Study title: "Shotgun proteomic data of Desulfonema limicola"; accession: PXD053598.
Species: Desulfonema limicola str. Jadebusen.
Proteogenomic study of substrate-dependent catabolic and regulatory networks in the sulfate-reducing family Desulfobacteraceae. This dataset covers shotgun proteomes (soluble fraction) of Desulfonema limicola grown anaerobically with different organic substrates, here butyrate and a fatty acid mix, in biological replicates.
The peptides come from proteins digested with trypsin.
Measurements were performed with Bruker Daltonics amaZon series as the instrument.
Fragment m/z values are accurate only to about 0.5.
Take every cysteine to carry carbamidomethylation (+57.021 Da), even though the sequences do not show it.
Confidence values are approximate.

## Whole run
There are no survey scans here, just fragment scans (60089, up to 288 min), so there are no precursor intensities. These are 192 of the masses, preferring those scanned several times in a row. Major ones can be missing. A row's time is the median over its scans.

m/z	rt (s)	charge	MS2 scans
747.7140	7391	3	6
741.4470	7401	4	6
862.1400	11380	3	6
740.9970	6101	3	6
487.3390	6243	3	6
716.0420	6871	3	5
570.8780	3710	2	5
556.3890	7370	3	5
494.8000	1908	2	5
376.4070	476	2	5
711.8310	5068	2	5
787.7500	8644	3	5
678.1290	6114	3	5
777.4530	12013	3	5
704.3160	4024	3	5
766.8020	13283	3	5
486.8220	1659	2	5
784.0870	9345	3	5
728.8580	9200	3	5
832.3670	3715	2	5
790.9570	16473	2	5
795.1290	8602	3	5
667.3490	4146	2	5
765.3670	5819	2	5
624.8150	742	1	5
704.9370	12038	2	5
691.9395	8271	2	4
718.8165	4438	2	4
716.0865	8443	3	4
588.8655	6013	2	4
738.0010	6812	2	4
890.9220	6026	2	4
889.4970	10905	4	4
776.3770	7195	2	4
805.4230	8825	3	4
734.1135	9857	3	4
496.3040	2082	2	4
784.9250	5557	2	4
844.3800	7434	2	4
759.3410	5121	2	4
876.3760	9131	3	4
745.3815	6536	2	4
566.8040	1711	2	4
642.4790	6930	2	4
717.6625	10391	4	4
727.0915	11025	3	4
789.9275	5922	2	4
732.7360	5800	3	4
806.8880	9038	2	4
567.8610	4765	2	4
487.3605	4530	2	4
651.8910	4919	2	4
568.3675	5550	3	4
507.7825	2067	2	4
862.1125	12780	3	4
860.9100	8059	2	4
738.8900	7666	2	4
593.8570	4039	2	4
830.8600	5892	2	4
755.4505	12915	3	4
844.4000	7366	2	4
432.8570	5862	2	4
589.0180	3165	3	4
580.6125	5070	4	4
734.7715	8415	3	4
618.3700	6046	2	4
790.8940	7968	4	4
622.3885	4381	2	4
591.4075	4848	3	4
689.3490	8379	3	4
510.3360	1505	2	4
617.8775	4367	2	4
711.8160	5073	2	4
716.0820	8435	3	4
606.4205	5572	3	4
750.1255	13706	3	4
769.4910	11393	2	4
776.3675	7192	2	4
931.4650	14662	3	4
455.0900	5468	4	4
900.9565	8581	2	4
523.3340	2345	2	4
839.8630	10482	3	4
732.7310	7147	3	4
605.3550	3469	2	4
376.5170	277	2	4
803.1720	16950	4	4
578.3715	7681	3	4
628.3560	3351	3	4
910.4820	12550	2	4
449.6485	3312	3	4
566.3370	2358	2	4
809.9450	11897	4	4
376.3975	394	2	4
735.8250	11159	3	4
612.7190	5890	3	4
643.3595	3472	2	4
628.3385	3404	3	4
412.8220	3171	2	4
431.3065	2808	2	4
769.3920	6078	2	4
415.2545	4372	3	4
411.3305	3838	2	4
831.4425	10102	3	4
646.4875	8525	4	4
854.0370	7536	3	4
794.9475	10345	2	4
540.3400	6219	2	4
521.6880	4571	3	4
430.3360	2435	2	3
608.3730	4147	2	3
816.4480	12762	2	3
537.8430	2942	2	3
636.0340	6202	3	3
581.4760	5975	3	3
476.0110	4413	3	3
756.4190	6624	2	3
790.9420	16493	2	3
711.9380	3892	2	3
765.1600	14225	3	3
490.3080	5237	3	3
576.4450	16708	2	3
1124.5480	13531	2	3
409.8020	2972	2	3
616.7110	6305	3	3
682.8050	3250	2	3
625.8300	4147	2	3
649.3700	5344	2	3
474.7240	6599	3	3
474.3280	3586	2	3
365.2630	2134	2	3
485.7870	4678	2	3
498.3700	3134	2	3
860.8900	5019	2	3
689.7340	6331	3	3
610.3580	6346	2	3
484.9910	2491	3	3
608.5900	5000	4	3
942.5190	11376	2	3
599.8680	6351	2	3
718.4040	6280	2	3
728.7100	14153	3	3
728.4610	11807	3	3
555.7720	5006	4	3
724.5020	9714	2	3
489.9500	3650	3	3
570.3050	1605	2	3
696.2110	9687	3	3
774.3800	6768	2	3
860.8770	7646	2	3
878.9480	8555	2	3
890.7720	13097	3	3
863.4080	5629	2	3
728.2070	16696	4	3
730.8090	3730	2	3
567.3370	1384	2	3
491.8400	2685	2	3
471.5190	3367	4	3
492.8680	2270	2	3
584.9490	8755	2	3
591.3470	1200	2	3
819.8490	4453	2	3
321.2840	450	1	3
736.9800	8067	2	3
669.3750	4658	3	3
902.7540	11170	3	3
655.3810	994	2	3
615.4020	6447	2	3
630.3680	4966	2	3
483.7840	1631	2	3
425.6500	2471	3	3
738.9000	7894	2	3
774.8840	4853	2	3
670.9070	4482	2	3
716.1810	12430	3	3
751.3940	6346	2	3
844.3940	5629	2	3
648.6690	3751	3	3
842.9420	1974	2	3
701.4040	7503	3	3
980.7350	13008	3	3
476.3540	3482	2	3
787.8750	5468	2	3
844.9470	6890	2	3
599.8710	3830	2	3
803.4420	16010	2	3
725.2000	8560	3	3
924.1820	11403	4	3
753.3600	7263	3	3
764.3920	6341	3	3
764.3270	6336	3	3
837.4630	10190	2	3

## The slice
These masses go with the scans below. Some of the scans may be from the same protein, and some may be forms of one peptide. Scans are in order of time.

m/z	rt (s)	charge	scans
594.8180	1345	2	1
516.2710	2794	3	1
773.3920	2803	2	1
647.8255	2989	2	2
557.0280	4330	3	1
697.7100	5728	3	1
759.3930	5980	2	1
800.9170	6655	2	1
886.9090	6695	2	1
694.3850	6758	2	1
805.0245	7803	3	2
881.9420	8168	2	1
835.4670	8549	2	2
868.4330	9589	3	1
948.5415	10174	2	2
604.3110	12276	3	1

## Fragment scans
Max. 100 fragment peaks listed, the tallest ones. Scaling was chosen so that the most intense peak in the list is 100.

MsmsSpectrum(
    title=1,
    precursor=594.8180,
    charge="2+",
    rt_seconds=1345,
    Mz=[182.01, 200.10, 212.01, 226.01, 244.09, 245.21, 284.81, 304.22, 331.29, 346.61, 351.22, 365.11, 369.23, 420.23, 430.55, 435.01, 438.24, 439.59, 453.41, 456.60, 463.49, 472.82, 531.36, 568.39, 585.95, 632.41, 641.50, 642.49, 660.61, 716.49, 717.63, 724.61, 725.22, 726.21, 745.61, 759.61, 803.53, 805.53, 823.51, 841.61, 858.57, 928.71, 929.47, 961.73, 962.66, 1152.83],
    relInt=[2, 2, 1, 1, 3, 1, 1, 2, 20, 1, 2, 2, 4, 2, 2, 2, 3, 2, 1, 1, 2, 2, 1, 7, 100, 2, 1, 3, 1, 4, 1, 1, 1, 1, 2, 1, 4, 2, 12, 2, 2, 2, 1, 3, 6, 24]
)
Interpreted peaks: y2 +PK at 244.09, y3 +S at 331.29, y7 at 716.49, y8 +S at 803.53, y10 +GT at 961.73, b9 at 858.57, y6-NH3 at 642.49, b4-NH3 at 369.23, b9-NH3 at 841.61, p-H2O^2 at 585.95, y7 M+1 at 717.63
Rank 1: QVGTSGQTVSPK
Estimated probability: 99%

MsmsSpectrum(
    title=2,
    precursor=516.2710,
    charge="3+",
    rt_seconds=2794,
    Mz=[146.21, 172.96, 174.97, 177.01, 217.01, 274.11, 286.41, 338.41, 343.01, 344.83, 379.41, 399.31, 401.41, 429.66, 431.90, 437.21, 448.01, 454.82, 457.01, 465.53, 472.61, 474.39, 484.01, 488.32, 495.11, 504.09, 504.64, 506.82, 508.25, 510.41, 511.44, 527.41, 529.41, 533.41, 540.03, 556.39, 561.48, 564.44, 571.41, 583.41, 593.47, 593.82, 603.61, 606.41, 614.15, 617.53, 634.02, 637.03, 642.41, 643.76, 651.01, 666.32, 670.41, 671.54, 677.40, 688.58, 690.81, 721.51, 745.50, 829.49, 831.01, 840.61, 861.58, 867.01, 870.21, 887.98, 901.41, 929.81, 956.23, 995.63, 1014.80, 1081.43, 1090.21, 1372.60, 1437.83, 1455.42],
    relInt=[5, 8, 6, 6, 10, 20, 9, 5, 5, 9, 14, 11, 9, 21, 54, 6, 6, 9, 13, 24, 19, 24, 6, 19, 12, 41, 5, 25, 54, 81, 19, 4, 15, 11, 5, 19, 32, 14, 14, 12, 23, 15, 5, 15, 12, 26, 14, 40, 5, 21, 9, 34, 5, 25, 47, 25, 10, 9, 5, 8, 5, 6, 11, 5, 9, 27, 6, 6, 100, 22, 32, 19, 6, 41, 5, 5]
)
Interpreted peaks: y2 +VR at 274.11, y5 +QQS at 617.53, y7^2 +IA at 401.41, y10 +GVG at 1014.80, y10^2 at 508.25, b10 at 745.50, b12 +IA at 929.81, b12^2 at 465.53, b13^2 +Q at 529.41, b14^2 +Q at 593.47, b15^2 +S at 637.03, y6-NH3 at 671.54, b8-H2O at 571.41, b8-H2O^2 at 286.41, b16-H2O^2 at 677.40, b9^2 or y6^2 at 344.83, y6 or b9 at 688.58, p-H2O^3 at 510.41
Rank 1: TASSGGAGVGIAQQSVR selected as M+1
Estimated probability: 98%

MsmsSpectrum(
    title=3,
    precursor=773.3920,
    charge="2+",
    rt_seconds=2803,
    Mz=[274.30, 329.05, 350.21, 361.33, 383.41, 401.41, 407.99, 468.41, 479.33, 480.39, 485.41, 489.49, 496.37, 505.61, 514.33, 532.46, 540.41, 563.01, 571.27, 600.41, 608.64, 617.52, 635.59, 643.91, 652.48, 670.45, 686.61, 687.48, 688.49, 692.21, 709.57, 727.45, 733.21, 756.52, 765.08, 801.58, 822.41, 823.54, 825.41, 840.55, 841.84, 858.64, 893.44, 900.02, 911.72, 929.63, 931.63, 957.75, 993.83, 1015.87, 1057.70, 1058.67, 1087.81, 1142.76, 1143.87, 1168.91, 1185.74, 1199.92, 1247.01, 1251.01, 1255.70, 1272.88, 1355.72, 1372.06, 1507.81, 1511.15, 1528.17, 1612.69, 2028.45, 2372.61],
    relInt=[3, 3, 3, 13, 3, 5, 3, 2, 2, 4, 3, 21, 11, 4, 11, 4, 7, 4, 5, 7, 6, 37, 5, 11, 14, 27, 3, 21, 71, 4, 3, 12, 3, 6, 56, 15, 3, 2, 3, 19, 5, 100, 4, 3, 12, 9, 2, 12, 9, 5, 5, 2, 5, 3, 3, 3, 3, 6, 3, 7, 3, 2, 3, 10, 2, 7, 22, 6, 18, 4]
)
Interpreted peaks: y2 +VR at 274.30, y3 +S at 361.33, y4 +Q at 489.49, y5 +Q at 617.52, y7 +IA at 801.58, y8 +G at 858.64, y9 +V at 957.75, y9^2 at 479.33, y12 +GAG at 1142.76, y13 +G at 1199.92, y14^2 +S at 643.91, y15^2 +S at 687.48, b7 at 532.46, b12 at 929.63, b13 +Q at 1057.70, b14 +Q at 1185.74, b15 +S at 1272.88, y12-H2O^2 at 563.01, b7-H2O at 514.33, b8-H2O at 571.27, b9-H2O at 670.45, b10-H2O at 727.45, b11-H2O at 840.55, b12-H2O at 911.72, b15-NH3 at 1255.70, y6 or b9 at 688.49, b13 M+1 at 1058.67
Rank 1: TASSGGAGVGIAQQSVR
Estimated probability: 99%

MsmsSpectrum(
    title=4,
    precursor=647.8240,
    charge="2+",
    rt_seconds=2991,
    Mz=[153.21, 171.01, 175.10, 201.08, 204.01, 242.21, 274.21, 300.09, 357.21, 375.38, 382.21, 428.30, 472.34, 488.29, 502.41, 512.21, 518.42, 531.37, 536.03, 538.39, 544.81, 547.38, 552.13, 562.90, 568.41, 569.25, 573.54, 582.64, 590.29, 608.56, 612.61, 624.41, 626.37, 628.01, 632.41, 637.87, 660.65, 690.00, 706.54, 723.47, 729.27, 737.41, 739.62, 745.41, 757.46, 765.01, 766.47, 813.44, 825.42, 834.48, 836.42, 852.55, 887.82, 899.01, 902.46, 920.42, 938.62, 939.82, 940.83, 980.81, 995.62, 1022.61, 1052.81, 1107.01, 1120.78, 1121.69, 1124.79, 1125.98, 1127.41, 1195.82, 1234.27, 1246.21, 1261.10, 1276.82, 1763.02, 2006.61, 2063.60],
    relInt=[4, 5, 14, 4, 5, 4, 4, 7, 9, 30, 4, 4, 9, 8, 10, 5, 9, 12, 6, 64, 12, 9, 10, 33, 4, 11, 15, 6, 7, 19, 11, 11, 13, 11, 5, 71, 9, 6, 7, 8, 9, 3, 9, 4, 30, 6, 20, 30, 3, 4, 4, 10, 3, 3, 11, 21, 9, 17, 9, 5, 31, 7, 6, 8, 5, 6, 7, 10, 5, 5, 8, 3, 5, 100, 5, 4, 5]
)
Interpreted peaks: y1 +R at 175.10, y2 +V at 274.21, y3 +T at 375.38, y4 +Y at 538.39, y6 +EV at 766.47, y8 +GD at 938.62, y9 +G at 995.62, y10 +E at 1124.79, y10^2 at 562.90, y11 +A at 1195.82, b2 +VA at 171.01, b3 +E at 300.09, b4 +G at 357.21, b8 at 757.46, b9 +Y at 920.42, b11 +TV at 1120.78, b2-H2O at 153.21, b9-H2O at 902.46
Rank 1: VAEGGDEVYTVR
Estimated probability: 99%

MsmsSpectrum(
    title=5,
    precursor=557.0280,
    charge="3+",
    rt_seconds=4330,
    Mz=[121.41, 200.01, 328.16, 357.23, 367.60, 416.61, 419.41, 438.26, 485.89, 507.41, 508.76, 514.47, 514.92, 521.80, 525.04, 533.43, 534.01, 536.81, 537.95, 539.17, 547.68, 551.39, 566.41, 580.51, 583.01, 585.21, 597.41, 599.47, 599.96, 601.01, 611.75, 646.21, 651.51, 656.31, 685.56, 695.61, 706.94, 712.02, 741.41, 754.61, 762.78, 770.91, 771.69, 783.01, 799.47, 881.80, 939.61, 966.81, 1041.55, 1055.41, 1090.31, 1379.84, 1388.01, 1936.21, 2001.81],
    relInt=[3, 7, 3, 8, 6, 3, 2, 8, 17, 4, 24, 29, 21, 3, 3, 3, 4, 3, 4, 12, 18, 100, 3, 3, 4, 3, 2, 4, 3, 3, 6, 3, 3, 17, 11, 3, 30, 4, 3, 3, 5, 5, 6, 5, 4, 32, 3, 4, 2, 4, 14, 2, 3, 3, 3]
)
Interpreted peaks: no ion series assigned
Rank 1: no reliable match

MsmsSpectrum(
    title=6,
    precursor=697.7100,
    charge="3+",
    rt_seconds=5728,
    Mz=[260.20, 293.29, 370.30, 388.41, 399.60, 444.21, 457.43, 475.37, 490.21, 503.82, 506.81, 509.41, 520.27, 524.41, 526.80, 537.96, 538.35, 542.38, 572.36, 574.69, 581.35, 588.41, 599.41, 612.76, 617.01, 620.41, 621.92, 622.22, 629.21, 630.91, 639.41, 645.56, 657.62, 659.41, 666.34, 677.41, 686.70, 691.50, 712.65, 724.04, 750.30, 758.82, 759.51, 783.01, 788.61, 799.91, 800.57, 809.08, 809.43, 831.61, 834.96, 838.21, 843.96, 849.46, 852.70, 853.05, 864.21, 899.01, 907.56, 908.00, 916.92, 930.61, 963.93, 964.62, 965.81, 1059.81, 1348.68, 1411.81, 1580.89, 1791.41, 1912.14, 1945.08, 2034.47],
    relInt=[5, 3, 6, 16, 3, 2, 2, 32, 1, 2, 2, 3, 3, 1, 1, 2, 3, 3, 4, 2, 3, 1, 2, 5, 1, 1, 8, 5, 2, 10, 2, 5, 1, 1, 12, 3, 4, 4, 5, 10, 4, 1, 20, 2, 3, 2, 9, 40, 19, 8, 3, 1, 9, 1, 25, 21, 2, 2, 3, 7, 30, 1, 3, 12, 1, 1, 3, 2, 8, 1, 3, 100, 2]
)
Interpreted peaks: y3 +RGR at 388.41, y4 +S at 475.37, b7 at 800.57, b14^2 at 809.08, b15^2 +S at 852.70, y6-H2O at 691.50, b14-H2O^2 at 799.91
Rank 1: CLIGSIRFHNPSYASRGR
Estimated probability: 90%

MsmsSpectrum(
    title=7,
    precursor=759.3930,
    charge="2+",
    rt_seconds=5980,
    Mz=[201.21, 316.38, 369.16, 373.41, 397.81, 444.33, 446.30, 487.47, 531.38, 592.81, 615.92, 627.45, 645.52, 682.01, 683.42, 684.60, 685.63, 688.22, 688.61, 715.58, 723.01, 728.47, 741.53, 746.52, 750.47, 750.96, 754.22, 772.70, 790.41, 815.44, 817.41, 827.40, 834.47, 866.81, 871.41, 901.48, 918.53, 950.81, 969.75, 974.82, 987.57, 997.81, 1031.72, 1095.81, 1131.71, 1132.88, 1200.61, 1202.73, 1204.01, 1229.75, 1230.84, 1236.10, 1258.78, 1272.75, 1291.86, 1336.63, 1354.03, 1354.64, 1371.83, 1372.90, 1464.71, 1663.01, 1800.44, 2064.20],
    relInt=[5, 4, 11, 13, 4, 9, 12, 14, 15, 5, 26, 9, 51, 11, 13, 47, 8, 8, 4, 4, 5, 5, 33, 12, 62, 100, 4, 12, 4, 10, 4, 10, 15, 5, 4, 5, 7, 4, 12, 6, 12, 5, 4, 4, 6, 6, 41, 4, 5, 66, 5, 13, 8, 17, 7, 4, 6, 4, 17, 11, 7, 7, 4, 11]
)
Interpreted peaks: y3 +LLK at 373.41, y4 +N at 487.47, y6 +DL at 715.58, y7 +G at 772.70, y9 +SQ at 987.57, y11 +GS at 1131.71, y12 +A at 1202.73, y13^2 +S at 645.52, b3 +DIS at 316.38, b5 +AG at 444.33, b6 +S at 531.38, b8 +SQ at 746.52, b10 +GD at 918.53, b11 +L at 1031.72, b13 +NL at 1258.78, b14 +L at 1371.83, y9-H2O at 969.75, y13-NH3 at 1272.75, b4-H2O at 369.16, b8-H2O at 728.47, b10-NH3 at 901.48, b14-NH3 at 1354.64, a2 at 201.21, p-H2O^2 at 750.47, b14 M+1 at 1372.90
Rank 1: DISAGSSQGDLNLLK
Estimated probability: 99%

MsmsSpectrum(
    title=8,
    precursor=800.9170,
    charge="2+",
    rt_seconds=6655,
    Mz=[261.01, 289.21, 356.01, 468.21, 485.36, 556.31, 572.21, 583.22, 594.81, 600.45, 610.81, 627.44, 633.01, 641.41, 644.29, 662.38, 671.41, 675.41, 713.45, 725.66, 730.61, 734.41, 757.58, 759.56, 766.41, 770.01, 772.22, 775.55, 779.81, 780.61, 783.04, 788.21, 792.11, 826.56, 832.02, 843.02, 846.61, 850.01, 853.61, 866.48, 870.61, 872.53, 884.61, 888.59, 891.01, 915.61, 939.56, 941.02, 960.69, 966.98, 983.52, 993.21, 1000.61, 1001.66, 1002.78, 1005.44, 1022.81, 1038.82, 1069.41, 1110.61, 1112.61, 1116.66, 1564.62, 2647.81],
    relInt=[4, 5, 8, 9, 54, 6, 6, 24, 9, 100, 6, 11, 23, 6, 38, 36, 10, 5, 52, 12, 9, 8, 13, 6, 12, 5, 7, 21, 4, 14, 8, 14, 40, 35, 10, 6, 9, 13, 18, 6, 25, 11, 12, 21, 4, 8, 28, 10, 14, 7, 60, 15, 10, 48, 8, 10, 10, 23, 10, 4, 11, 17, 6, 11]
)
Interpreted peaks: y2 +NR at 289.21, y4 +PV at 485.36, y5 +D at 600.45, y6 +L at 713.45, y7 +I at 826.56, y8 +I at 939.56, y9 +V at 1038.82, b2 +ME at 261.01, b6 at 662.38, b7 +I at 775.55, b8 +I at 888.59, b9 +L at 1001.66, b10 +D at 1116.66, b6-H2O at 644.29, b7-H2O at 757.58, b8-H2O at 870.61, b9-H2O at 983.52, p-H2O^2 at 792.11, b9 M+1 at 1002.78
Rank 1: MENTSVIILDPVNR
Estimated probability: 99%

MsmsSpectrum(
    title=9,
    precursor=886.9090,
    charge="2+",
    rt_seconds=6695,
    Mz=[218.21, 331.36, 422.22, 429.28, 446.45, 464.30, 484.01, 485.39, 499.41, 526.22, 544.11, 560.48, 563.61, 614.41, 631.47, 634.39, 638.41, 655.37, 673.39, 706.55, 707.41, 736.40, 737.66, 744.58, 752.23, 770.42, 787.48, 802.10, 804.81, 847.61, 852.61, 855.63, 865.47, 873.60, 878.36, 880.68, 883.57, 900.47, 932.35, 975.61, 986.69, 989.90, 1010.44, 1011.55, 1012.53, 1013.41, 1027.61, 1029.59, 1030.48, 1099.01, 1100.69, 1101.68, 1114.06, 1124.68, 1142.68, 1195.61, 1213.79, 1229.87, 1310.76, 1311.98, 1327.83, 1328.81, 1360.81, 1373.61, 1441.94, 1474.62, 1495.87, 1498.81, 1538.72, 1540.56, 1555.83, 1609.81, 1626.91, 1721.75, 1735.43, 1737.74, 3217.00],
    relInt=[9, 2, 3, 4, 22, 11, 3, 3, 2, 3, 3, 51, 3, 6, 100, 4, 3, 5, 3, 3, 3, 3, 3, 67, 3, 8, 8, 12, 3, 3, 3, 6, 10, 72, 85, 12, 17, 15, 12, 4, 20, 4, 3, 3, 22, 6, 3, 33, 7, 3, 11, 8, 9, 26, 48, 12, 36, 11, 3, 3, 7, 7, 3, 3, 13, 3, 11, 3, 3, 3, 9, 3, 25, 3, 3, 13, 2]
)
Interpreted peaks: y2 +AK at 218.21, y3 +L at 331.36, y4 +D at 446.45, y5 +N at 560.48, y6 +A at 631.47, y7 +I at 744.58, y8 +E at 873.60, y9 +L at 986.69, y10 +N at 1100.69, y11 +E at 1229.87, y13^2 +DE at 737.66, y14^2 +E at 802.10, b6 at 673.39, b7 +N at 787.48, b8 +L at 900.47, b9 +E at 1029.59, b10 +I at 1142.68, b11 +A at 1213.79, b12 +N at 1327.83, b14 +DL at 1555.83, b15 +A at 1626.91, y6-NH3 at 614.41, y8-H2O at 855.63, b5-H2O at 526.22, b6-H2O at 655.37, b7-NH3 at 770.42, b8-NH3 at 883.57, b9-NH3 at 1012.53, b10-H2O at 1124.68, b11-H2O at 1195.61, b12-NH3 at 1310.76, b14-NH3 at 1538.72, b15-NH3 at 1609.81, p-H2O^2 at 878.36, b9-NH3 M+1 at 1013.41, b9 M+1 at 1030.48, y10 M+1 at 1101.68, b12 M+1 at 1328.81
Rank 1: GIEDEENLEIANDLAK
Estimated probability: 99%

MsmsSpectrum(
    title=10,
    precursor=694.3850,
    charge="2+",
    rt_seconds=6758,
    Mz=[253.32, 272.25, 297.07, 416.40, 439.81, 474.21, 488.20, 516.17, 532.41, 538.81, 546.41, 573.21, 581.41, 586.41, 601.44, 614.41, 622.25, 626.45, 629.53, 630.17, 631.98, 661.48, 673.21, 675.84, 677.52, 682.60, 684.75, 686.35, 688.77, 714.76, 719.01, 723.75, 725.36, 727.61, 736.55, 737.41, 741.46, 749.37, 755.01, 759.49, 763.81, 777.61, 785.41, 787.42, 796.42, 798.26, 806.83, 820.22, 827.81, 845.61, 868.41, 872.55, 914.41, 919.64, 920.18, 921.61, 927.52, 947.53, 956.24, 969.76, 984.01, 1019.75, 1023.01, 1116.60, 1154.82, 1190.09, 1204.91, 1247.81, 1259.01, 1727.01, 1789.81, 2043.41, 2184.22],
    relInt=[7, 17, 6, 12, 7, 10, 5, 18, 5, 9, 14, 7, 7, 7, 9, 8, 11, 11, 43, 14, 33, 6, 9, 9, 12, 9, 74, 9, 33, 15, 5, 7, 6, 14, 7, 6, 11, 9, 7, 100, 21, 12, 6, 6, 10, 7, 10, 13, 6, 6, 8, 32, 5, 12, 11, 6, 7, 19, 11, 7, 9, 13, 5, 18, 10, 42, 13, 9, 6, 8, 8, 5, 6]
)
Interpreted peaks: y2 +PR at 272.25, y6 at 759.49, y7 +L at 872.55, y8 +F at 1019.75, y10 +VA at 1190.09, b5 at 516.17, b6 +L at 629.53, b9 +PNE at 969.76, b10 +M[Oxidation] at 1116.60, y6-H2O at 741.46, y10-H2O^2 at 586.41, a6 at 601.44, p-NH3^2 at 686.35
Rank 1: VVVAFLPNEM[Oxidation]PR
Estimated probability: 90%
Competing matches: VVVAFLP[Oxidation]NEMPR (prob. 5%)
Same sequence; the site is what is uncertain.

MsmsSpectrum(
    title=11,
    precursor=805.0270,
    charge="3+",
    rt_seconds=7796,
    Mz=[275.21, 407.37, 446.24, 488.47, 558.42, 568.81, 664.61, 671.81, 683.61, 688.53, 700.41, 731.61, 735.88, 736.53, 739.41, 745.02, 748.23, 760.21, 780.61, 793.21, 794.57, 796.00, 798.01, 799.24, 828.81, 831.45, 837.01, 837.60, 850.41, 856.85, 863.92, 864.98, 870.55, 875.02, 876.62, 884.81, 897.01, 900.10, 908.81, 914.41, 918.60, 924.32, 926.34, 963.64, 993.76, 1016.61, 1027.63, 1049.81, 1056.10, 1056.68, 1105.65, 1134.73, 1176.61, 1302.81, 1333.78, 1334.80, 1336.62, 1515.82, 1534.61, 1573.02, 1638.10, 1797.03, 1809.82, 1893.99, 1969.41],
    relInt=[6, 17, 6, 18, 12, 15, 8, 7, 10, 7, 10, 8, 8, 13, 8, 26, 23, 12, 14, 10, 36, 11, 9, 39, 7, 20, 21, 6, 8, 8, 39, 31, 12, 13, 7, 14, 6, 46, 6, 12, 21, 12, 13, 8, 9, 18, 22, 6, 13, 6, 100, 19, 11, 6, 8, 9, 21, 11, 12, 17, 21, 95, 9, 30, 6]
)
Interpreted peaks: y5 at 488.47, y7 +AE at 688.53, y9 +VM at 918.60, y17 at 1893.99, b6 at 683.61, b8 +DQ at 926.34, b14^2 at 798.01, b16 +MA at 1797.03, b17^2 +E at 963.64, b18^2 +Q at 1027.63, b19^2 +G at 1056.10, b20^2 +V at 1105.65, b13-H2O^2 at 739.41, p-H2O^3 at 799.24
Rank 1: ADAYVYDQPNCVVVMAEQGVGK
Estimated probability: 90%

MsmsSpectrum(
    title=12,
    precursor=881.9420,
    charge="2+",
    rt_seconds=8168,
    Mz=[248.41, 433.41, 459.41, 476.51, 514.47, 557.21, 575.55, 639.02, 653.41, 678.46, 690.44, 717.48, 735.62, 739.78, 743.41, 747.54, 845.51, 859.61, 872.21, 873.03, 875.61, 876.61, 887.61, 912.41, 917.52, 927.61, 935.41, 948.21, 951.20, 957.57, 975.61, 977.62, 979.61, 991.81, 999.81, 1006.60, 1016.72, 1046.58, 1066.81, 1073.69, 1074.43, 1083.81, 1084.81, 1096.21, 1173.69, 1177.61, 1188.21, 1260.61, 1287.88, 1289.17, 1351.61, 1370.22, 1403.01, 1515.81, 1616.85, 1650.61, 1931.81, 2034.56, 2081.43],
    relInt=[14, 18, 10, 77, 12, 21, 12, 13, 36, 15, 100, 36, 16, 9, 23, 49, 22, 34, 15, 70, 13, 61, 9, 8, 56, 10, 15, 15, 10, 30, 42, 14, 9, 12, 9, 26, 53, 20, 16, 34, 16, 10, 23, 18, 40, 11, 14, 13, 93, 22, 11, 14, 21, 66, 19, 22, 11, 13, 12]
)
Interpreted peaks: y2 +TK at 248.41, y4 +DI at 476.51, y5 +V at 575.55, y6 +D at 690.44, y7 +G at 747.54, y9 +EV at 975.61, y10 +A at 1046.58, b6 at 717.48, b8 +AE at 917.52, b9 +V at 1016.72, b10 +G at 1073.69, b12 +DV at 1287.88, b13 +D at 1403.01, b14 +I at 1515.81, b15 +T at 1616.85, y4-NH3 at 459.41, y9-H2O at 957.57, y13-H2O^2 at 678.46, p-H2O^2 at 873.03
Rank 1: FIEVVEAEVGDVDITK
Estimated probability: 99%

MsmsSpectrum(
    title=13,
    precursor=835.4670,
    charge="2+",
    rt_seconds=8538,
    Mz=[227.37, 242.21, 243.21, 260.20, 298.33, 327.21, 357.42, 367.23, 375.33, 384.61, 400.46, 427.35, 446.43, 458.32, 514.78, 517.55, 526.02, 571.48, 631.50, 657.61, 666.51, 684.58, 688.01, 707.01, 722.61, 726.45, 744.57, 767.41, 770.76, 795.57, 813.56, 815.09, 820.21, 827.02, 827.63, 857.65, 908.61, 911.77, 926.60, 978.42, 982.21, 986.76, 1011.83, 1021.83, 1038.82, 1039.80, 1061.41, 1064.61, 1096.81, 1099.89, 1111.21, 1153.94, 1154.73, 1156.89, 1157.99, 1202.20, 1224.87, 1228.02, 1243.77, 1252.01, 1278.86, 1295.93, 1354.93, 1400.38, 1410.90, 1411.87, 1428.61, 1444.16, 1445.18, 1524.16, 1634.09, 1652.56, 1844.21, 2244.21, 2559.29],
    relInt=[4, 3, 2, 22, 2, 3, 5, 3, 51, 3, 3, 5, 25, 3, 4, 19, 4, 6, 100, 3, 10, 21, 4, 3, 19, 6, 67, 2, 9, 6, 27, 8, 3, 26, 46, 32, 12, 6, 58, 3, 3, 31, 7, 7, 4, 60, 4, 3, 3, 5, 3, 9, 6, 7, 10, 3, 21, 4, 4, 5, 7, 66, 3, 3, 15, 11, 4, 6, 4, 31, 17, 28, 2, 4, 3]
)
Interpreted peaks: y2 +LK at 260.20, y3 +D at 375.33, y4 +A at 446.43, y5 +A at 517.55, y6 +N at 631.50, y7 +I at 744.57, y8 +L at 857.65, y9 +E at 986.76, y10 +L at 1099.89, y11 +G at 1156.89, y12 +S at 1243.77, y14^2 +AE at 722.61, b2 +IL at 227.37, b3 +A at 298.33, b4 +E at 427.35, b6 +SG at 571.48, b7 +L at 684.58, b8 +E at 813.56, b9 +L at 926.60, b10 +I at 1039.80, b11 +N at 1153.94, b12 +A at 1224.87, b13 +A at 1295.93, b14 +D at 1410.90, b15 +L at 1524.16, y3-H2O at 357.42, y13-H2O at 1354.93, b7-H2O at 666.51, b8-H2O at 795.57, b9-H2O at 908.61, b10-H2O at 1021.83, b13-NH3 at 1278.86, a10 at 1011.83, b14 M+1 at 1411.87
Rank 1: ILAESGLELINAADLK
Estimated probability: 99%

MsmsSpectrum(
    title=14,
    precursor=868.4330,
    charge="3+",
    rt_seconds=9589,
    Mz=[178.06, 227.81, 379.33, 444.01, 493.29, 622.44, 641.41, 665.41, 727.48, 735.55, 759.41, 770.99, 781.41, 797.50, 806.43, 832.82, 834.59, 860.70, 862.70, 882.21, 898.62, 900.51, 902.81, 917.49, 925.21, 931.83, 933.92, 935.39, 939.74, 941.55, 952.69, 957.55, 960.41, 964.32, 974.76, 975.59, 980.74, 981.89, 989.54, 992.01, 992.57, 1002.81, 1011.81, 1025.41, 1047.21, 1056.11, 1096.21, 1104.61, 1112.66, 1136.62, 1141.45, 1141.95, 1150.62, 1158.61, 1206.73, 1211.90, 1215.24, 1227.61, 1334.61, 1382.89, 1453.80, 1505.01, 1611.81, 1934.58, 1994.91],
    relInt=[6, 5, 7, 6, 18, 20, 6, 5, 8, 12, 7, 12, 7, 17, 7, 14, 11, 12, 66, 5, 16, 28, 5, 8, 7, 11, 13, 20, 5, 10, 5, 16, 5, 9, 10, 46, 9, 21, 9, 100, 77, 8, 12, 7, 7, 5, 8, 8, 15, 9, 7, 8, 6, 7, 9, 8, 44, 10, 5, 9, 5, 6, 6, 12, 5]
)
Interpreted peaks: y3 +GFR at 379.33, y4 +N at 493.29, y5 +E at 622.44, y6 +I at 735.55, y8 +EQ at 992.57, y10 +SA at 1150.62, y17^2 at 860.70, y18^2 +F at 933.92, y21^2 +PIN at 1096.21, b11 at 1112.66, b12 +V at 1211.90, b15 +GGG at 1382.89, b16 +A at 1453.80, b16^2 at 727.48, b17^2 +S at 770.99, b18 +A at 1611.81, b18^2 at 806.43, b20^2 +EQ at 935.39, b22^2 +IE at 1056.11, b24^2 +NG at 1141.95, b25^2 +F at 1215.24, y8-NH3 at 975.59, y18-H2O^2 at 925.21, b10-NH3 at 980.74, b18-H2O^2 at 797.50, b22-H2O^2 at 1047.21, p-H2O^3 at 862.70
Rank 1: LAGGNPINFLDVGGGASAEQIENGFR
Estimated probability: 99%

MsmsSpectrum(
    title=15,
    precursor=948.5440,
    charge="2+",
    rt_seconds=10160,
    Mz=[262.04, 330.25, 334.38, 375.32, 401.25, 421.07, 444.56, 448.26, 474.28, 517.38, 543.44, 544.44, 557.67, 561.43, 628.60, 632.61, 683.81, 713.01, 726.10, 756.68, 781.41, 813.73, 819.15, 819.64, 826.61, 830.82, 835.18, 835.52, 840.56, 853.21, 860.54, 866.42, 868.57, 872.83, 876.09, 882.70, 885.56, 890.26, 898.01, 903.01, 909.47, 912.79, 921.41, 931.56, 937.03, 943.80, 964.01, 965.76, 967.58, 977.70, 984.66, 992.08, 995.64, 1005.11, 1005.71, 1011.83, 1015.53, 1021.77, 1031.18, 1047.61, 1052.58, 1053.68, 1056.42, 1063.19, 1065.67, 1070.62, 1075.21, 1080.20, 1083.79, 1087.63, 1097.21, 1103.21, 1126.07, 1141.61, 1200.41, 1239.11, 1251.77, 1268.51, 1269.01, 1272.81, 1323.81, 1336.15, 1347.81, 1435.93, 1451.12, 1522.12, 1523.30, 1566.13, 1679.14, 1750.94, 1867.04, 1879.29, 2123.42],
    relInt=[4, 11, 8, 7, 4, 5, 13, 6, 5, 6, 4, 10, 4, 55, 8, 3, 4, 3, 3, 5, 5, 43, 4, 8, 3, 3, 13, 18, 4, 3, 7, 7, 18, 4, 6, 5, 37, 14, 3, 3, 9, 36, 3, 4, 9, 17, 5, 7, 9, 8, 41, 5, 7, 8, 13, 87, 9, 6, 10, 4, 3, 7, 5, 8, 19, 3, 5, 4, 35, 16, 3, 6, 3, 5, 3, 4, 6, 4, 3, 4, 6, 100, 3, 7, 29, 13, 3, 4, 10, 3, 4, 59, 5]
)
Interpreted peaks: y4 at 444.56, y5 +I at 557.67, y6 +A at 628.60, y7 +Q at 756.68, y8 +G at 813.73, y9 +V at 912.79, y10 +V at 1011.83, y12 +NI at 1239.11, y13 +P at 1336.15, y14 +D at 1451.12, y14^2 at 726.10, y15 +A at 1522.12, y16^2 +F at 835.18, b3 +INF at 375.32, b5 +AD at 561.43, b8 +PNI at 885.56, b9 +V at 984.66, b10 +V at 1083.79, b15 at 1566.13, b16 +L at 1679.14, b5-H2O at 543.44, b5-NH3 at 544.44, b8-NH3 at 868.57, b9-NH3 at 967.58, b10-H2O at 1065.67, b12-NH3 at 1251.77, b14-NH3 at 1435.93, y15 M+1 at 1523.30
Rank 1: INFADPNIVVGQAILLAK
Estimated probability: 99%

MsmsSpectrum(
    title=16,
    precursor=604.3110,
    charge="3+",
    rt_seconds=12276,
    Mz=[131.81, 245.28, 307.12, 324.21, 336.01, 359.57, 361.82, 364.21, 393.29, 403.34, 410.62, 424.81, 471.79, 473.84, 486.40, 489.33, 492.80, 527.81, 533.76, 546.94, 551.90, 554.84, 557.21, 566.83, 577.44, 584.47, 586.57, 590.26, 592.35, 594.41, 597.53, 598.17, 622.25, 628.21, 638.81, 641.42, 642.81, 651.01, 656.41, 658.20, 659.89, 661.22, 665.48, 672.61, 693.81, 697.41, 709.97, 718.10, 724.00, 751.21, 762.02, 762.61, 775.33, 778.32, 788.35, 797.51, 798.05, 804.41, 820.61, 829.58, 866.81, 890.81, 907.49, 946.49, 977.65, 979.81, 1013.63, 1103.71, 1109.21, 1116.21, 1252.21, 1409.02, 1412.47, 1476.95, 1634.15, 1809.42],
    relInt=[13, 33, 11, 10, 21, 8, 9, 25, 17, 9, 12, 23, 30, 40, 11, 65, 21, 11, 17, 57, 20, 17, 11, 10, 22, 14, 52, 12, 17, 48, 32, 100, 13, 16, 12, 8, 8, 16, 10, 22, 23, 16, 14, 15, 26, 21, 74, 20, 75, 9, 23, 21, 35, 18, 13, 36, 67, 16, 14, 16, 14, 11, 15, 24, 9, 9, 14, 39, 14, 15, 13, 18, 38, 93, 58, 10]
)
Interpreted peaks: y7^2 at 403.34, y10^2 +LSS at 546.94, y11^2 +T at 597.53, b4 at 489.33, b10 at 1103.71, b13^2 +VIA at 693.81, y5-NH3 at 592.35, y13-H2O^2 at 709.97, a5 at 590.26, a7 at 804.41, y2^2 or b2^2 at 131.81, y14^2 or b14^2 at 775.33
Rank 1: FNINETLSSPVIAYDK
Estimated probability: 50%
Competing matches: none of these (prob. 50%)

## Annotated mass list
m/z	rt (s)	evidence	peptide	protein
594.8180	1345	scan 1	QVGTSGQTVSPK	etfA1
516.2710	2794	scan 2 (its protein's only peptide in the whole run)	TASSGGAGVGIAQQSVR selected as M+1	WxL domain-containing protein (A0A975B3A3) (rests on one peptide)
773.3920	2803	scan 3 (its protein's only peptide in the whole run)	TASSGGAGVGIAQQSVR	WxL domain-containing protein (A0A975B3A3) (rests on one peptide)
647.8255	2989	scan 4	VAEGGDEVYTVR	dsrB
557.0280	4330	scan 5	unassigned	-
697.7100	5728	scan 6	CLIGSIRFHNPSYASRGR	Transglutaminase elicitor domain-containing protein (A0A975GGL5)
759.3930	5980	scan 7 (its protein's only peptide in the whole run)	DISAGSSQGDLNLLK	aroA (rests on one peptide)
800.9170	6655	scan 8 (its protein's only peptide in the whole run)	MENTSVIILDPVNR	asd (rests on one peptide)
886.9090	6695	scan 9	GIEDEENLEIANDLAK	etfA1
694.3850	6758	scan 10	VVVAFLPNEM[Oxidation]PR (site uncertain)	dsrB
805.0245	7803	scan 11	ADAYVYDQPNCVVVMAEQGVGK	glnH
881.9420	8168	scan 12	FIEVVEAEVGDVDITK	etfA1
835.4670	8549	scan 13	ILAESGLELINAADLK	sucC
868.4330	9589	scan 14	LAGGNPINFLDVGGGASAEQIENGFR	sucC
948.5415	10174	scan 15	INFADPNIVVGQAILLAK	glnH
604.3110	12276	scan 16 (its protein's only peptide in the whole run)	FNINETLSSPVIAYDK (only a guess)	PQQ repeat-containing protein (A0A975BF19), if the peptide is right (rests on one peptide)

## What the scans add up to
- Scans 1, 9 and 12: 3 peptides of Electron transfer flavoprotein, subunit alpha (etfA1, A0A975B9G1). These scans cover residues 186-201, 211-226 and 249-260 of its 319 residues.
- Scans 4 and 10: 2 peptides of Sulfite reductase, dissimilatory-type, subunit beta (dsrB, A0A975GFU4). These scans cover residues 55-66 and 301-312 of its 381 residues.
- Scans 11 and 15: 2 peptides of Glutamine ABC transporter, glutamine-binding protein (glnH, A0A975GK33). These scans cover residues 120-137 and 195-216 of its 275 residues.
- Scans 13 and 14: 2 peptides of Succinate--CoA ligase [ADP-forming] subunit beta (sucC, A0A975GFP1). These scans cover residues 279-304 and 361-376 of its 387 residues.